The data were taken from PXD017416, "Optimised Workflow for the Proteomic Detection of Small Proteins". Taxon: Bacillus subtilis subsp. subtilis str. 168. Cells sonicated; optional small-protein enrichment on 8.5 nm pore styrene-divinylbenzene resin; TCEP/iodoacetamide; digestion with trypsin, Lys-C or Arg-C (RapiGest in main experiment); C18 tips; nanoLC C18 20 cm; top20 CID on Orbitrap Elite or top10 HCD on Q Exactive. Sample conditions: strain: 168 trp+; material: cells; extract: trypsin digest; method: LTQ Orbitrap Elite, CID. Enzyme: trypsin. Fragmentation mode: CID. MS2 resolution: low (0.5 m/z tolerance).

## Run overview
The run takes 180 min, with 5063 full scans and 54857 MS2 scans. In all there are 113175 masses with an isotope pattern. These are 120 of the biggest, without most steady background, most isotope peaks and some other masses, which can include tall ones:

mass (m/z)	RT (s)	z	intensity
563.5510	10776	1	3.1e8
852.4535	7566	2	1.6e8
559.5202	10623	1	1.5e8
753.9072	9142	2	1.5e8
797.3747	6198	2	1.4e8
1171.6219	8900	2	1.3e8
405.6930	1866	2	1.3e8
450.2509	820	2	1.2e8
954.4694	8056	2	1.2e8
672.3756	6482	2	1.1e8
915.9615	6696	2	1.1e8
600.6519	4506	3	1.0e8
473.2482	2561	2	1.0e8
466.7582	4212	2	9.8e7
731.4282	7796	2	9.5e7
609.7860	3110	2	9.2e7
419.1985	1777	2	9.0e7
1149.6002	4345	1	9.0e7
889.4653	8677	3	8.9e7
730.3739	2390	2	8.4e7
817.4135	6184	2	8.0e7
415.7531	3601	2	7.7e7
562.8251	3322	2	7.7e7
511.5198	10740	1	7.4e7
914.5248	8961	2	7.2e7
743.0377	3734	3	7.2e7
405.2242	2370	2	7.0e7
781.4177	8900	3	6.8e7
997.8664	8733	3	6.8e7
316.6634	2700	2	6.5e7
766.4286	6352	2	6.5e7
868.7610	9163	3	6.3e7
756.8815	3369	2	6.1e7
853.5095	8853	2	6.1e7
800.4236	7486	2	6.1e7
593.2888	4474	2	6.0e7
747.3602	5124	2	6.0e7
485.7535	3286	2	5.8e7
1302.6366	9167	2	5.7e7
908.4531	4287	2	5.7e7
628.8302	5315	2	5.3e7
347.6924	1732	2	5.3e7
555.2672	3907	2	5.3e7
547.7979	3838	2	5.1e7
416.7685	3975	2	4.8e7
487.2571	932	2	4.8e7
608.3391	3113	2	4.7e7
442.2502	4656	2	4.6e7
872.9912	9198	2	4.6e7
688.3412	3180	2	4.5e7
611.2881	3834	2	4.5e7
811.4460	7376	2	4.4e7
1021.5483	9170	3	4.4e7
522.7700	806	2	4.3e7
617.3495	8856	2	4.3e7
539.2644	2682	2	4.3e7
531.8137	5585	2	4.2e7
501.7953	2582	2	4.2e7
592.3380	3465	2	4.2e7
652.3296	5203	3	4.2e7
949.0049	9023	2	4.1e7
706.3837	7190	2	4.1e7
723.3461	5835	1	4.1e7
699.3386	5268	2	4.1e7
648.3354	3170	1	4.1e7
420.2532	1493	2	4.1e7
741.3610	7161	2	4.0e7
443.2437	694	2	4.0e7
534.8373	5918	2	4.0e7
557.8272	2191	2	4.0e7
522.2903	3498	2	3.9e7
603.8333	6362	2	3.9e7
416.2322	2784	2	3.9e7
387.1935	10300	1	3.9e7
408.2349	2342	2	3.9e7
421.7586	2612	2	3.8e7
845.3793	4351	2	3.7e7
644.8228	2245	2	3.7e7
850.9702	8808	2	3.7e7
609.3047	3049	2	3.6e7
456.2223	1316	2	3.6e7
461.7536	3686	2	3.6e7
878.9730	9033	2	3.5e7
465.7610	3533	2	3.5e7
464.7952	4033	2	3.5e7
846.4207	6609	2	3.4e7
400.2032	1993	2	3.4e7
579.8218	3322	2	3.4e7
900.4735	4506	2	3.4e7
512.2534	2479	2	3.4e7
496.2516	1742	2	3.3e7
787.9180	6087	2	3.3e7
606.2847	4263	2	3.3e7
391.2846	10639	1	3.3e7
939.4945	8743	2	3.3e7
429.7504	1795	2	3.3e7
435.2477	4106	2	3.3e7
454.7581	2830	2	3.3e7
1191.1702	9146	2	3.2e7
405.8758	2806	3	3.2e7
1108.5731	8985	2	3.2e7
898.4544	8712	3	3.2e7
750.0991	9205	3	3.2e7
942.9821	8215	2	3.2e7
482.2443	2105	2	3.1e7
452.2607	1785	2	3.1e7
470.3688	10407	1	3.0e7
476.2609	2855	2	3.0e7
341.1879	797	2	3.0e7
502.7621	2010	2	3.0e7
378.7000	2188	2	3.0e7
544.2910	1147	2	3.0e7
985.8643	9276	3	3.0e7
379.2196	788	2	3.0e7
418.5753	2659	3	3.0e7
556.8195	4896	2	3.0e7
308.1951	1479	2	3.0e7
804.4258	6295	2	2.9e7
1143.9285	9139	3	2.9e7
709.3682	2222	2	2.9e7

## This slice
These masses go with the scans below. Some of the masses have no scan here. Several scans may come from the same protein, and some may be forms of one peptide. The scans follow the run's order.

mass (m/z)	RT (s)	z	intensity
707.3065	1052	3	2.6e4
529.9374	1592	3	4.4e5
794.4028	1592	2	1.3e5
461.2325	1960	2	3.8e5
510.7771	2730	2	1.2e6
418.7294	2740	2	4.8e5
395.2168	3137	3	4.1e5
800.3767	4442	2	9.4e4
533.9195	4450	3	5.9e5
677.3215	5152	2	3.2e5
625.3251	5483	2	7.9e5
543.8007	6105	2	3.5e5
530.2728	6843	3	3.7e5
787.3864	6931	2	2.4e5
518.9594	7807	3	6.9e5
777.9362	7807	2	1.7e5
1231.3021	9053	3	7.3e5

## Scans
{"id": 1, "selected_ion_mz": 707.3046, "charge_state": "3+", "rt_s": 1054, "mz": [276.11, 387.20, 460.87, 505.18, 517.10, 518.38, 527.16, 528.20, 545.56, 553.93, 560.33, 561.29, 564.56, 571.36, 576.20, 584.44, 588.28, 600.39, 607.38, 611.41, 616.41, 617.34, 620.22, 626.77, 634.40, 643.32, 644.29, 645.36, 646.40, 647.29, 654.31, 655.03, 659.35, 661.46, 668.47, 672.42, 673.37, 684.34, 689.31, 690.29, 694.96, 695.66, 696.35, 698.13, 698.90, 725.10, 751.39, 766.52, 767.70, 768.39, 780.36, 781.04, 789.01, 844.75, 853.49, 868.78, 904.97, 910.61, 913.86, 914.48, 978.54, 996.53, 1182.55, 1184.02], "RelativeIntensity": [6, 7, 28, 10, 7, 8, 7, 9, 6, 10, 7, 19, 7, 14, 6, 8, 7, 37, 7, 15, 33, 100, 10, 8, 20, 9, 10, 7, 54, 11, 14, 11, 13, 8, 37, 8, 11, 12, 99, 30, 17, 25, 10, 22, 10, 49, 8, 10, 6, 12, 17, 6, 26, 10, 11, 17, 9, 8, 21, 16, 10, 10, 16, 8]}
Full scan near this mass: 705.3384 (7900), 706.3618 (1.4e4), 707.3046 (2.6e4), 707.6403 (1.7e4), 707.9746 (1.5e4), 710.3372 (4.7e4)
Assignments: y2 = 276.11, y5 = 661.46, y8^2 = 460.87, y9^2 = 518.38, y10^2 = 553.93, y11^2 = 611.41, y12^2 = 668.47, y13^2 = 725.10, y14^2 = 789.01, y15^2 = 853.49, y16^2 = 910.61, y16^3 = 607.38, y18^2 = 996.53, b11^2 = 600.39, y5-18 = 643.32, b5-17 = 527.16, b6-18 = 654.31, b7-17 = 768.39, b17-18^2 = 913.86, b18-18^2 = 978.54
Hits: {"QGDNEQLNDADSGDQKEEK": "confident"}
From: Anti-sigma-I factor RsgI (rsgI, O31655)

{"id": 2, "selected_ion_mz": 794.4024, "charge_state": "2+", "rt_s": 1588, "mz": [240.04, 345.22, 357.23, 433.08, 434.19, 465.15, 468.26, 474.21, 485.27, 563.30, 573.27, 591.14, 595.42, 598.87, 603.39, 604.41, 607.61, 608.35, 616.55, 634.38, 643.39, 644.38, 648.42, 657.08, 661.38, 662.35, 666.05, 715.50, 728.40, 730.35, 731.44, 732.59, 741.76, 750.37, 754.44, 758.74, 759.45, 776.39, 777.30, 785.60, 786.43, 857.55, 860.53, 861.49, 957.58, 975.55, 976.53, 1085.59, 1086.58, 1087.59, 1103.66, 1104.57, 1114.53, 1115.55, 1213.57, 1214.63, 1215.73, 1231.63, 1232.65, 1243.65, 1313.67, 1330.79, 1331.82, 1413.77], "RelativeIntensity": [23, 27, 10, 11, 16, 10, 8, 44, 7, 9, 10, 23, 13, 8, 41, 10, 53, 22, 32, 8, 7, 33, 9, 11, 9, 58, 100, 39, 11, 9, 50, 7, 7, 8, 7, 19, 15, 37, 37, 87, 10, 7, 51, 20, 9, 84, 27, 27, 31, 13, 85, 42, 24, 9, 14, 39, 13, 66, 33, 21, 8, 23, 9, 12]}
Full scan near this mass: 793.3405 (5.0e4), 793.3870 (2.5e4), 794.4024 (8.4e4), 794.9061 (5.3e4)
Assignments: y3 = 345.22, y4 = 474.21, y5 = 603.39, y6 = 731.44, y7 = 860.53, y8 = 975.55, y9 = 1103.66, y10 = 1231.63, y10^2 = 616.55, y11 = 1330.79, y11^2 = 666.05, y12^2 = 715.50, b4 = 357.23, b5 = 485.27, b7 = 728.40, b8 = 857.55, b10 = 1114.53, b11 = 1243.65, b13 = 1413.77, y9-18 = 1085.59, y10-18 = 1213.57, y10-17 = 1214.63, y11-17 = 1313.67, y11-18^2 = 657.08, b3-18 = 240.04, b5-17 = 468.26, b6-18 = 595.42, a9 or y8-18 = 957.58, y9-17 or a10 = 1086.58, parent-18^2 = 785.60, y5 isotope = 604.41, y6 isotope = 732.59, y7 isotope = 861.49, y8 isotope = 976.53, y9 isotope = 1104.57, b10 isotope = 1115.55, y10-17 isotope = 1215.73, y10 isotope = 1232.65, y11 isotope = 1331.82
Hits: {"ASVVQQDEKEEGIR": "confident"}
From: 3-dehydroquinate synthase (aroB, P31102)

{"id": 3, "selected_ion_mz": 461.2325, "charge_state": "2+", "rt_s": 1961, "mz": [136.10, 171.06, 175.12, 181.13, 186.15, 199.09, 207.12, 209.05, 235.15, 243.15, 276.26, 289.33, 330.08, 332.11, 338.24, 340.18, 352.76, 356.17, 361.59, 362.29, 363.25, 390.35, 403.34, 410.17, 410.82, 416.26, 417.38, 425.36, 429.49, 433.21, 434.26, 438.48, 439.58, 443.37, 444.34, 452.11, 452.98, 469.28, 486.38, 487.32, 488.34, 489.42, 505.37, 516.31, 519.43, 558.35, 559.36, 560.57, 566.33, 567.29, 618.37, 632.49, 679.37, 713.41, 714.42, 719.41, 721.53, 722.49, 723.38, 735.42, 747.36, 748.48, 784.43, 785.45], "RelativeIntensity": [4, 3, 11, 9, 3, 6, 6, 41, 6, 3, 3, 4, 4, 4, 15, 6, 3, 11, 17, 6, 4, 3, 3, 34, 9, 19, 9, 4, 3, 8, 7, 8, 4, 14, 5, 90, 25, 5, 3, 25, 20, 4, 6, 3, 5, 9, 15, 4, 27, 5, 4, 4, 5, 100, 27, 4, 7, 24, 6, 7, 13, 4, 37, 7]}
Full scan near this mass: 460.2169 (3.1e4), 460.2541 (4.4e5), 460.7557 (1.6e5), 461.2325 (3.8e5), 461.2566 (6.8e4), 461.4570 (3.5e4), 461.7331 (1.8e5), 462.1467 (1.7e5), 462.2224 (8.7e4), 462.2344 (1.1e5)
Assignments: y1 = 175.12, y4 = 566.33, y5 = 713.41, y6 = 784.43, b2 = 209.05, b3 = 356.17, b4 = 469.28, b6 = 747.36, b3-18 = 338.24, a2 = 181.13, parent-18^2 = 452.11, Y immonium = 136.10, y4 isotope = 567.29, y5 isotope = 714.42, b6 isotope = 748.48, y6 isotope = 785.45
Hits: {"HAFIYDR": "confident"}
From: 3-dehydroquinate synthase (aroB, P31102)

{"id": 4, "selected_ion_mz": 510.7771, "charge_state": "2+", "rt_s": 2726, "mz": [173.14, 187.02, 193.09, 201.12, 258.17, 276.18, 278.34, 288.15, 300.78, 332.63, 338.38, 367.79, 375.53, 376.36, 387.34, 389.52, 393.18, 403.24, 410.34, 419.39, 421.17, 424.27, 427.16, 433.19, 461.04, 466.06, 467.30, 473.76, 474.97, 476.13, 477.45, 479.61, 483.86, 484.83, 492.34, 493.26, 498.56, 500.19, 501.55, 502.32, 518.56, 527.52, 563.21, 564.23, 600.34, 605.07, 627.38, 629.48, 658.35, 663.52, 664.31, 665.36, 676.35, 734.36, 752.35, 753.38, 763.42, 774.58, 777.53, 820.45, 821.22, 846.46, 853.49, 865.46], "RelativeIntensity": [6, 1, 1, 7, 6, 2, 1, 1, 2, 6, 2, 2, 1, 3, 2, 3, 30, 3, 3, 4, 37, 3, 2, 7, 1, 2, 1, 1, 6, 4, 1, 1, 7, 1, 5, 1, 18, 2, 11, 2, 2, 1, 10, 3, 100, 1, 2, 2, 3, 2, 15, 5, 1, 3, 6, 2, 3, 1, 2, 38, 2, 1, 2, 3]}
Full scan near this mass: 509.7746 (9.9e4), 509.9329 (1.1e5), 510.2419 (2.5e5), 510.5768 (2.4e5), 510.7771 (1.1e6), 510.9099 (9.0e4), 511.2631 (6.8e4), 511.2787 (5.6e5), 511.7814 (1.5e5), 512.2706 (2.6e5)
Assignments: y5 = 600.34, y5^2 = 300.78, y6 = 763.42, y7 = 820.45, b2 = 201.12, b3 = 258.17, b4 = 421.17, b4-18 = 403.24, b5-18 = 500.19, a2 = 173.14, a4 = 393.18, parent-18^2 = 501.55
Hits: {"SLGYPSQIR": "confident"}
From: 3-dehydroquinate synthase (aroB, P31102)

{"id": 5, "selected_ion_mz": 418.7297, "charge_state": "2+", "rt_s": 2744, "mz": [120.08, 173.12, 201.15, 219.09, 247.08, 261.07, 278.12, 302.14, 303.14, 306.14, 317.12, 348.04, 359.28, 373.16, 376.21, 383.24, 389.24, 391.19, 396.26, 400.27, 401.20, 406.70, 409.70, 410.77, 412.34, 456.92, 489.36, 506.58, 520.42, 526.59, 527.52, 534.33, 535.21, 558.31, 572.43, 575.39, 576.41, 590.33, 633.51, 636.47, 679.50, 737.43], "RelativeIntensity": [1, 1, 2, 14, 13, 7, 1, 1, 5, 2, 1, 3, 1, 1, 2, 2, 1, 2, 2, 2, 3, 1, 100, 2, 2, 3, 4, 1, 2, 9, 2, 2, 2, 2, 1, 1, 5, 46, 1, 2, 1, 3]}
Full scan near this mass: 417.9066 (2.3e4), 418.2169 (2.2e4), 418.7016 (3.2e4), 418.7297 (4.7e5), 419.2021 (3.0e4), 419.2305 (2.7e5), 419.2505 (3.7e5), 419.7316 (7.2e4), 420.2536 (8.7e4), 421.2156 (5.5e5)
Assignments: y2 = 261.07, y3 = 376.21, y4 = 489.36, y5 = 590.33, y6 = 737.43, b2 = 247.08, b3 = 348.04, b5 = 576.41, b5-18 = 558.31, a2 = 219.09, parent-18^2 = 409.70
Hits: {"VFTLDNK": "confident"}
From: Transcription antiterminator LicT (licT, P39805)

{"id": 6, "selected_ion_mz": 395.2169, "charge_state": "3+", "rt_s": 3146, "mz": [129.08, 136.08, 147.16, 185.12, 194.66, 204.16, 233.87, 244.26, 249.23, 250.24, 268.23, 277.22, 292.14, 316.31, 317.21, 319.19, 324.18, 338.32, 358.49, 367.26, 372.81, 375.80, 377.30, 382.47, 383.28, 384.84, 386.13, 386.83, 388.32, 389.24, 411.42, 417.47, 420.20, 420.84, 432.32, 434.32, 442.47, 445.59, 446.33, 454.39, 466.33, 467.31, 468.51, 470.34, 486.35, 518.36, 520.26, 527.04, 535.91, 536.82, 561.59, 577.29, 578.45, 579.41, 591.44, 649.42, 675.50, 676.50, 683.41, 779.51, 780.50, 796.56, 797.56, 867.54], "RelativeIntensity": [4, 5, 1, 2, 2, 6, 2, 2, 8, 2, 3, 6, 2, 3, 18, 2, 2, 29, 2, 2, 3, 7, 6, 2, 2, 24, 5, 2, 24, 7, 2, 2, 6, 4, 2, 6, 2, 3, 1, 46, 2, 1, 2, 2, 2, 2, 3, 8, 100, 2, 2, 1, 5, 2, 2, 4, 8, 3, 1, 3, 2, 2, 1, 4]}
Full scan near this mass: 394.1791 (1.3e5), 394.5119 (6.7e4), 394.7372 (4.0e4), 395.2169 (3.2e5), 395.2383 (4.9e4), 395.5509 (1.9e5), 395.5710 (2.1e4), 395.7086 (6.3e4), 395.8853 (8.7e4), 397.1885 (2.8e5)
Assignments: y2 = 204.16, y3 = 317.21, y4 = 388.32, y5^2 = 268.23, y7 = 779.51, y8^2 = 454.39, y9^2 = 535.91, b2 = 277.22, b4 = 520.26, b5 = 649.42, b7 = 867.54, b7^2 = 434.32, y5-17 = 518.36, y9-18^2 = 527.04, a2 = 249.23, a3 = 377.30, Y immonium = 136.08, y4 isotope = 389.24, y7 isotope = 780.50
Hits: {"LYKDEFAIGK": "confident"}
From: Transcription antiterminator LicT (licT, P39805)

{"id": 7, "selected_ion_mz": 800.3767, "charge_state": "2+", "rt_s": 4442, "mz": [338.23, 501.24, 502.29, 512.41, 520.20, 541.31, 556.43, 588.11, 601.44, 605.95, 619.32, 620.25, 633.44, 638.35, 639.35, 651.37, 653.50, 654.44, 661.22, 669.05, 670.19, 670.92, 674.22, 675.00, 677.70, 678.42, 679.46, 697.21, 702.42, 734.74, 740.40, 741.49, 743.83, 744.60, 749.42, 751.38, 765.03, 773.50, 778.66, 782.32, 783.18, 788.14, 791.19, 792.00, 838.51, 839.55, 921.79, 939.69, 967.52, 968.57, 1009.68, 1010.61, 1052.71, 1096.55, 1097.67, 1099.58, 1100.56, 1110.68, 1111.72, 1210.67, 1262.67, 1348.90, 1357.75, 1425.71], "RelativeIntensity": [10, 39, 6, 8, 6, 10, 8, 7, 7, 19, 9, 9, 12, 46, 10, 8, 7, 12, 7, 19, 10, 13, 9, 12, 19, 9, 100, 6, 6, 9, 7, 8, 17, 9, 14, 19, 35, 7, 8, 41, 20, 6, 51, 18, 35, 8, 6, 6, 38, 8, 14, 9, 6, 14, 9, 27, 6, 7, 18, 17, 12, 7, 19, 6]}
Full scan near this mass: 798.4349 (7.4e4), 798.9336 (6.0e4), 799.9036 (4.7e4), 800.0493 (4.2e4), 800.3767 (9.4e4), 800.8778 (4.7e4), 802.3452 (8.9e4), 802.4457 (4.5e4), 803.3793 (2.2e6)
Assignments: y2 = 338.23, y3 = 501.24, y4 = 638.35, y5 = 751.38, y6 = 838.51, y7 = 967.52, y8 = 1096.55, y9 = 1210.67, y9^2 = 605.95, y10 = 1357.75, y10^2 = 679.46, y11^2 = 743.83, b5 = 633.44, b9 = 1099.58, b10 = 1262.67, b11 = 1425.71, parent-18^2 = 791.19, y3 isotope = 502.29, y4 isotope = 639.35, y6 isotope = 839.55, y7 isotope = 968.57, y8 isotope = 1097.67, b9 isotope = 1100.56
Hits: {"IEFNEESLHYYR": "confident"}
From: Transcription antiterminator LicT (licT, P39805)

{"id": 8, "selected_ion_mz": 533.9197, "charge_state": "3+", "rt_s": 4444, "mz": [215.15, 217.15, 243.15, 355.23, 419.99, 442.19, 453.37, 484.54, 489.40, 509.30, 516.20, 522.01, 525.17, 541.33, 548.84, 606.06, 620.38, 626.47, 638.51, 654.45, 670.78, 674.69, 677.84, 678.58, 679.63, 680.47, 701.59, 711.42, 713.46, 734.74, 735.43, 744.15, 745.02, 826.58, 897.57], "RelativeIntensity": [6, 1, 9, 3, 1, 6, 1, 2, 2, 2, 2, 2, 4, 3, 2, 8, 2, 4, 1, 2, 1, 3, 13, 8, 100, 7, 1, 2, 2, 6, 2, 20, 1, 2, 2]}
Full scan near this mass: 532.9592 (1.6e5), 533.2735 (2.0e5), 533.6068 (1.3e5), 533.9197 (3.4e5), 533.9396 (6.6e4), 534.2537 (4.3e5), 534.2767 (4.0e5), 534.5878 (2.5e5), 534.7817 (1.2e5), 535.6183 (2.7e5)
Same neutral mass as scan 7, in a different charge state and at about the same time. The peaks in common include scan 7's y9^2, y10^2 and y11^2.
Assignments: y9^2 = 606.06, y10^2 = 679.63, y11^2 = 744.15, b2 = 243.15, y11-18^2 = 734.74, b9-18^2 = 541.33, a2 = 215.15
Hits: {"IEFNEESLHYYR": "confident"}
From: Transcription antiterminator LicT (licT, P39805)

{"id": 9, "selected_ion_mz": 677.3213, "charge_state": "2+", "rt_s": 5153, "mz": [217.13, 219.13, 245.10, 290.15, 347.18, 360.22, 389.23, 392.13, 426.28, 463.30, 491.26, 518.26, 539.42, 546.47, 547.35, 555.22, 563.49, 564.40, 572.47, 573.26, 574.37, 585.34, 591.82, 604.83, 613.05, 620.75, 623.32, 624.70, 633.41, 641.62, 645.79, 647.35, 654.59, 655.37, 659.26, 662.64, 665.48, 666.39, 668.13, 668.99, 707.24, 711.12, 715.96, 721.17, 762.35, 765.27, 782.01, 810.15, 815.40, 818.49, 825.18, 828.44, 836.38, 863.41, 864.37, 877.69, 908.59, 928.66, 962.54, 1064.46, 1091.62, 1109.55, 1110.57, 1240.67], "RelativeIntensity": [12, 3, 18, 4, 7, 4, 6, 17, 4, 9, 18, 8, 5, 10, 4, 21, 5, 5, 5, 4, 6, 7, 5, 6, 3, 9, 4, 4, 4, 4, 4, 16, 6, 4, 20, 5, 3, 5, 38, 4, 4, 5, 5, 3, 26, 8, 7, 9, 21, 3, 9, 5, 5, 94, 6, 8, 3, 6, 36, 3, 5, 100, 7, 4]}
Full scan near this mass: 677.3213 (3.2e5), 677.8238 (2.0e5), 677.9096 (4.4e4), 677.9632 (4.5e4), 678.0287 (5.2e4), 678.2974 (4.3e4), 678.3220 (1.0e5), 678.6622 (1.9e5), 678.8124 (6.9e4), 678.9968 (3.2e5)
Assignments: y2 = 290.15, y3 = 389.23, y4 = 518.26, y5 = 647.35, y6 = 762.35, y7 = 863.41, y8 = 962.54, y9 = 1109.55, y9^2 = 555.22, y10 = 1240.67, y10^2 = 620.75, b2 = 245.10, b3 = 392.13, b4 = 491.26, b6 = 707.24, b7 = 836.38, b9 = 1064.46, y9-18 = 1091.62, y9-18^2 = 546.47, b5-18 = 574.37, b7-18 = 818.49, a2 = 217.13, a4 = 463.30, parent-18^2 = 668.13, y7 isotope = 864.37, y9 isotope = 1110.57
Hits: {"IMFVTDEEVDR": "confident"}
From: 3-dehydroquinate synthase (aroB, P31102)

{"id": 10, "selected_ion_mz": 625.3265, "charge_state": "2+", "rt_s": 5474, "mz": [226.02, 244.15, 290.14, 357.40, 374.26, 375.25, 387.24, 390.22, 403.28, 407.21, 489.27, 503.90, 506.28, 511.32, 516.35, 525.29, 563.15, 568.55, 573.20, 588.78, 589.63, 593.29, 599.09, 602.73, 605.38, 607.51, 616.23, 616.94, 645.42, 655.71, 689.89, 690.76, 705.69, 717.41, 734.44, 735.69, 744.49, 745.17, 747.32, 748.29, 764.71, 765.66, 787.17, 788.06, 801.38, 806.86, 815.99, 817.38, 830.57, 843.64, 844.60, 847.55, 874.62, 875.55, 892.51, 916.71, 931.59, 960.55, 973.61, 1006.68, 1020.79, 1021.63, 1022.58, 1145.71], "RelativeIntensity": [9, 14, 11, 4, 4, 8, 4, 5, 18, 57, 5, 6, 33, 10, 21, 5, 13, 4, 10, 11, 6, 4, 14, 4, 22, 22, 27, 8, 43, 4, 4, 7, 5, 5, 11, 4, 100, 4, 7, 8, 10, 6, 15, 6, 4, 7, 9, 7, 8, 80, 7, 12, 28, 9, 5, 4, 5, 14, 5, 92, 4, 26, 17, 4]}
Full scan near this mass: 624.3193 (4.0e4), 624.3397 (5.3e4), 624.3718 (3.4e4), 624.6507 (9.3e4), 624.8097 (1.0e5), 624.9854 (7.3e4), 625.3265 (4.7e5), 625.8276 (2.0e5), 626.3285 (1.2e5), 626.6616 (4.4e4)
Assignments: y2 = 290.14, y3 = 403.28, y4 = 516.35, y5 = 645.42, y6 = 744.49, y7 = 843.64, y8 = 1006.68, y8^2 = 503.90, y9^2 = 568.55, b2 = 244.15, b3 = 407.21, b4 = 506.28, b5 = 605.38, b6 = 734.44, b7 = 847.55, b8 = 960.55, b2-18 = 226.02, b3-17 = 390.22, b4-17 = 489.27, b6-17 = 717.41, b7-17 = 830.57, parent-18^2 = 616.23, y7 isotope = 844.60
Hits: {"NEYVVELIDR": "confident"}
From: Uncharacterized protein YgxA (ygxA, Q04385)

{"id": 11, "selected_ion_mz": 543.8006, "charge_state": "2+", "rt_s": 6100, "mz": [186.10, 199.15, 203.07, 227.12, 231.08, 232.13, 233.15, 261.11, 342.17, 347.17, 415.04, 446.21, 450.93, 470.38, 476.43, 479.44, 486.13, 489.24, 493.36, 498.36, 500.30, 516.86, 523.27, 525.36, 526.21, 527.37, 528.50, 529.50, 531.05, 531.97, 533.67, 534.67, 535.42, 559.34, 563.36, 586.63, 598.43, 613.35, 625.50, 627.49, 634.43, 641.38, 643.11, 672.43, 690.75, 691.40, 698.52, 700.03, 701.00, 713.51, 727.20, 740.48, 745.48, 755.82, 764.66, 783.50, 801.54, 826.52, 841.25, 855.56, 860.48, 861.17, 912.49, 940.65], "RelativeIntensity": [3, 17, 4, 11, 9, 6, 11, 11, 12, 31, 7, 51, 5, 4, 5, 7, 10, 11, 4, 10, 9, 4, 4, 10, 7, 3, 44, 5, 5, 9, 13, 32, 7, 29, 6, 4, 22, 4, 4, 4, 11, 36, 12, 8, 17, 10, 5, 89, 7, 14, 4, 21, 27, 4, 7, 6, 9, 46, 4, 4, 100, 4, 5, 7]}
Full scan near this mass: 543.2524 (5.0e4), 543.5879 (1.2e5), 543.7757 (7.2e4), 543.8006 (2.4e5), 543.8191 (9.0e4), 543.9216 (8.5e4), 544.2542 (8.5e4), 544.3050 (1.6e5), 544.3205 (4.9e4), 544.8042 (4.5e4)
Assignments: y2 = 232.13, y3 = 347.17, y4 = 446.21, y5 = 559.34, y6 = 745.48, y7 = 860.48, b2 = 227.12, b3 = 342.17, b5 = 641.38, b6 = 740.48, b7 = 855.56, b8 = 912.49, a2 = 199.15, a4 = 500.30, a5 = 613.35, parent-18^2 = 534.67
Hits: {"IIDWIVN[+0.9840]GR": "confident"}
From: Uncharacterized protein YgxA (ygxA, Q04385)

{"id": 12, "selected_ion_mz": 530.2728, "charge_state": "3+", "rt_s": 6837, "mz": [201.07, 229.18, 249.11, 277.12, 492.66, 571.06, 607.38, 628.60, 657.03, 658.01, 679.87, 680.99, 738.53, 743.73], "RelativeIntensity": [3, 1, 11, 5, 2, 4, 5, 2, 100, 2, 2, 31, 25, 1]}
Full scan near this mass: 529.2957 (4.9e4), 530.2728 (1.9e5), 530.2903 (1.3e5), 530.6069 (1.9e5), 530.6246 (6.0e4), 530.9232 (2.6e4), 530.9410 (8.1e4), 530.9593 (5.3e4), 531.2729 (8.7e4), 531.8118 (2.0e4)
Assignments: y9^2 = 571.06, y11^2 = 657.03, y12^2 = 738.53, b2 = 277.12, a2 = 249.11
Hits: {"LYGDEMLHLLQEK": "fairly confident"}
From: 3-dehydroquinate synthase (aroB, P31102)

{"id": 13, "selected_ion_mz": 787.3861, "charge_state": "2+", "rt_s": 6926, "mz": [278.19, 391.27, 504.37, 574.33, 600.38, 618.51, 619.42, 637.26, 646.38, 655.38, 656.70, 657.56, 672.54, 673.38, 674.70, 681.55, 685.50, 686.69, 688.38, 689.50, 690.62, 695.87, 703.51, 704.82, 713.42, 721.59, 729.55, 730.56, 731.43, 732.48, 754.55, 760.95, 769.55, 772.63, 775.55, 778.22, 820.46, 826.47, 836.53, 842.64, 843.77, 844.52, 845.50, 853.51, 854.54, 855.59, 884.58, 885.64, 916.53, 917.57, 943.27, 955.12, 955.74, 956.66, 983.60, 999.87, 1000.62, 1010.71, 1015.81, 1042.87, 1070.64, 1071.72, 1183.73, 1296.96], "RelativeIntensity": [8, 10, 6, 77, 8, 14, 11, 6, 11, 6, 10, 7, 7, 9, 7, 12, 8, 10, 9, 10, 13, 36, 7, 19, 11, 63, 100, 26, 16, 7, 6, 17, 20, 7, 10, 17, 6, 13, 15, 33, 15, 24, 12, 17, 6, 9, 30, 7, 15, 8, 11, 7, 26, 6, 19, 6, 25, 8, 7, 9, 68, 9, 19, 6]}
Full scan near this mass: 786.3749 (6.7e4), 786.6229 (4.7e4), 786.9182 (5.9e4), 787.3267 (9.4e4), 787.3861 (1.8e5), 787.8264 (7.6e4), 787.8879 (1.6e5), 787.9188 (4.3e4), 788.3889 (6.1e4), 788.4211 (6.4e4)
Assignments: y6 = 574.33, y7 = 721.59, y8 = 884.58, y9 = 955.74, y10 = 1070.64, y11 = 1183.73, b2 = 278.19, b3 = 391.27, b4 = 504.37, b5 = 619.42, b6 = 690.62, b7 = 853.51, b8 = 1000.62, y7-18 = 703.51, b6-18 = 672.54, b6-17 = 673.38, b7-17 = 836.53, b8-17 = 983.60, b7 isotope = 854.54, y8 isotope = 885.64, y9 isotope = 956.66, y10 isotope = 1071.72
Hits: {"YNLIDAYFPGSTGR": "confident"}
From: SPbeta prophage-derived uncharacterized lipoprotein YokB (yokB, O32005)

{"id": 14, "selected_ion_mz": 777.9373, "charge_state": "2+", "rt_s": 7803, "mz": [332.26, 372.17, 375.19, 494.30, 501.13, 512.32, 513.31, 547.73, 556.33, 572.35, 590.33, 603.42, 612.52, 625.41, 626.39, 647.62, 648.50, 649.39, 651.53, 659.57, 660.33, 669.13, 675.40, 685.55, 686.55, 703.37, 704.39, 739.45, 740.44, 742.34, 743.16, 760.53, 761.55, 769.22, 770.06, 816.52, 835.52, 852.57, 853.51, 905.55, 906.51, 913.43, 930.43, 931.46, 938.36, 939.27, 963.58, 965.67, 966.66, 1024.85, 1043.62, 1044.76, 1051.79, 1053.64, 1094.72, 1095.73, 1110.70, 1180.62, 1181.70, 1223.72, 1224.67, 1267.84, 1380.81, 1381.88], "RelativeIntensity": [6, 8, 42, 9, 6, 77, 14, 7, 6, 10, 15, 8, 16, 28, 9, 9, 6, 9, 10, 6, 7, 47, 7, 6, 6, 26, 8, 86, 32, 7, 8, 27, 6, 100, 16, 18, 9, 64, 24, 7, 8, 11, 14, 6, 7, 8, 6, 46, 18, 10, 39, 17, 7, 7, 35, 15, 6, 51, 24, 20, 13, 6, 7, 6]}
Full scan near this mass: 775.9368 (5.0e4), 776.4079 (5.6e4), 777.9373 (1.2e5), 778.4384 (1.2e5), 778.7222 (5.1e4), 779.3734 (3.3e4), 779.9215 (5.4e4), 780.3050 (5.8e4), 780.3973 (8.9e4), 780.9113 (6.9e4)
Assignments: y3 = 375.19, y4 = 512.32, y5 = 625.41, y6 = 739.45, y7 = 852.57, y8 = 965.67, y9 = 1094.72, y10 = 1223.72, y10^2 = 612.52, y11^2 = 669.13, b3 = 332.26, b5 = 590.33, b6 = 703.37, b7 = 816.52, b8 = 930.43, b9 = 1043.62, b10 = 1180.62, b11 = 1267.84, b12 = 1380.81, y4-18 = 494.30, y7-17 = 835.52, y10-18^2 = 603.42, b5-18 = 572.35, b8-17 = 913.43, a6 = 675.40, parent-18^2 = 769.22, y4 isotope = 513.31, y5 isotope = 626.39, b6 isotope = 704.39, y6 isotope = 740.44, y7 isotope = 853.51, b8 isotope = 931.46, y8 isotope = 966.66, b9 isotope = 1044.76, y9 isotope = 1095.73, b10 isotope = 1181.70, y10 isotope = 1224.67, b12 isotope = 1381.88
Hits: {"AFLEELLNIHSLR": "confident"}
From: 3-dehydroquinate synthase (aroB, P31102)

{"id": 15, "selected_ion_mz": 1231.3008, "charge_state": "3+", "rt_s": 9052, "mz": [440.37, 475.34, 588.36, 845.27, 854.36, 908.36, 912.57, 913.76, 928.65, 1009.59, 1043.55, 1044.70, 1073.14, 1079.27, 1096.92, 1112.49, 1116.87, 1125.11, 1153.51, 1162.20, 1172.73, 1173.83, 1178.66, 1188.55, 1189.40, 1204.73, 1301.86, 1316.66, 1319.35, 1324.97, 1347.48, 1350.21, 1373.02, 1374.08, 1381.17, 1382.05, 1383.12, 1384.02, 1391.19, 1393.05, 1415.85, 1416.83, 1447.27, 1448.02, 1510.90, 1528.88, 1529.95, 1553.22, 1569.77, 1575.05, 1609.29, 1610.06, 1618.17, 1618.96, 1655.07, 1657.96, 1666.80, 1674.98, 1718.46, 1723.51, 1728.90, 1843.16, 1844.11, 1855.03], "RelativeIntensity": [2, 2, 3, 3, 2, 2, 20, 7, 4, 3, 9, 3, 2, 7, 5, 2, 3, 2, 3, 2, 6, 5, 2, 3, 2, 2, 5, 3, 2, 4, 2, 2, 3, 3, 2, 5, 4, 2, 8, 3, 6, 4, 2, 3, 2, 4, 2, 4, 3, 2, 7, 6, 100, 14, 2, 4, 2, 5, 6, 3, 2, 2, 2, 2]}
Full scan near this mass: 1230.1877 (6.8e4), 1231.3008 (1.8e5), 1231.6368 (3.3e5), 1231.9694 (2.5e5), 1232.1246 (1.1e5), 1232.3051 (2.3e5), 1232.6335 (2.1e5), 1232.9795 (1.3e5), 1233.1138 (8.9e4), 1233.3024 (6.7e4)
Assignments: y4 = 475.34, y5 = 588.36, y8 = 912.57, y9 = 1043.55, y10 = 1172.73, y11 = 1301.86, y12 = 1415.85, y13 = 1528.88, y14 = 1657.96, y16 = 1843.16, y19^2 = 1096.92, y20^2 = 1153.51, y24^2 = 1347.48, y26^2 = 1447.27, y29^2 = 1618.17, b9 = 928.65, b13 = 1316.66, y13-18 = 1510.90, y8 isotope = 913.76, y9 isotope = 1044.70, y10 isotope = 1173.83, y12 isotope = 1416.83, y13 isotope = 1529.95, y16 isotope = 1844.11
Hits: {"TGVSLPEDEAGFIALHIVNAELNEEMPNIINITK": "confident"}
From: Transcription antiterminator LicT (licT, P39805)

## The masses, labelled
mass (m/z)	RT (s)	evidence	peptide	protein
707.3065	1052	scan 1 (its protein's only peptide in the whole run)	QGDNEQLNDADSGDQKEEK	rsgI (rests on one peptide)
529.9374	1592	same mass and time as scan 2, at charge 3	ASVVQQDEKEEGIR	aroB
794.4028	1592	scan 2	ASVVQQDEKEEGIR	aroB
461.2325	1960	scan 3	HAFIYDR	aroB
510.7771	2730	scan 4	SLGYPSQIR	aroB
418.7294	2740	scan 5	VFTLDNK	licT
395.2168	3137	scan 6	LYKDEFAIGK	licT
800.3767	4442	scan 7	IEFNEESLHYYR	licT
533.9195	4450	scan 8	IEFNEESLHYYR	licT
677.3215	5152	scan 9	IMFVTDEEVDR	aroB
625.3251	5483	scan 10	NEYVVELIDR	ygxA
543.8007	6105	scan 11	IIDWIVN[+0.9840]GR	ygxA
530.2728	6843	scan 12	LYGDEMLHLLQEK	aroB
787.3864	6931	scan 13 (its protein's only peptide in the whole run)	YNLIDAYFPGSTGR	yokB (rests on one peptide)
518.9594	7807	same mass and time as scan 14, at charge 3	AFLEELLNIHSLR	aroB
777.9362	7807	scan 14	AFLEELLNIHSLR	aroB
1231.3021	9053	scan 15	TGVSLPEDEAGFIALHIVNAELNEEMPNIINITK	licT

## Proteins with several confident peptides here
- Scans 2, 3, 4, 9, 12 and 14: 6 peptides of 3-dehydroquinate synthase (aroB, P31102). These scans cover residues 39-62, 188-207, 226-239 and 297-305 of its 362 residues.
- Scans 5, 6, 7, 8 and 15: 4 peptides of Transcription antiterminator LicT (licT, P39805). These scans cover residues 47-53, 125-134, 144-177 and 192-203 of its 277 residues.
- Scans 10 and 11: 2 peptides of Uncharacterized protein YgxA (ygxA, Q04385). These scans cover residues 86-94 and 100-109 of its 294 residues.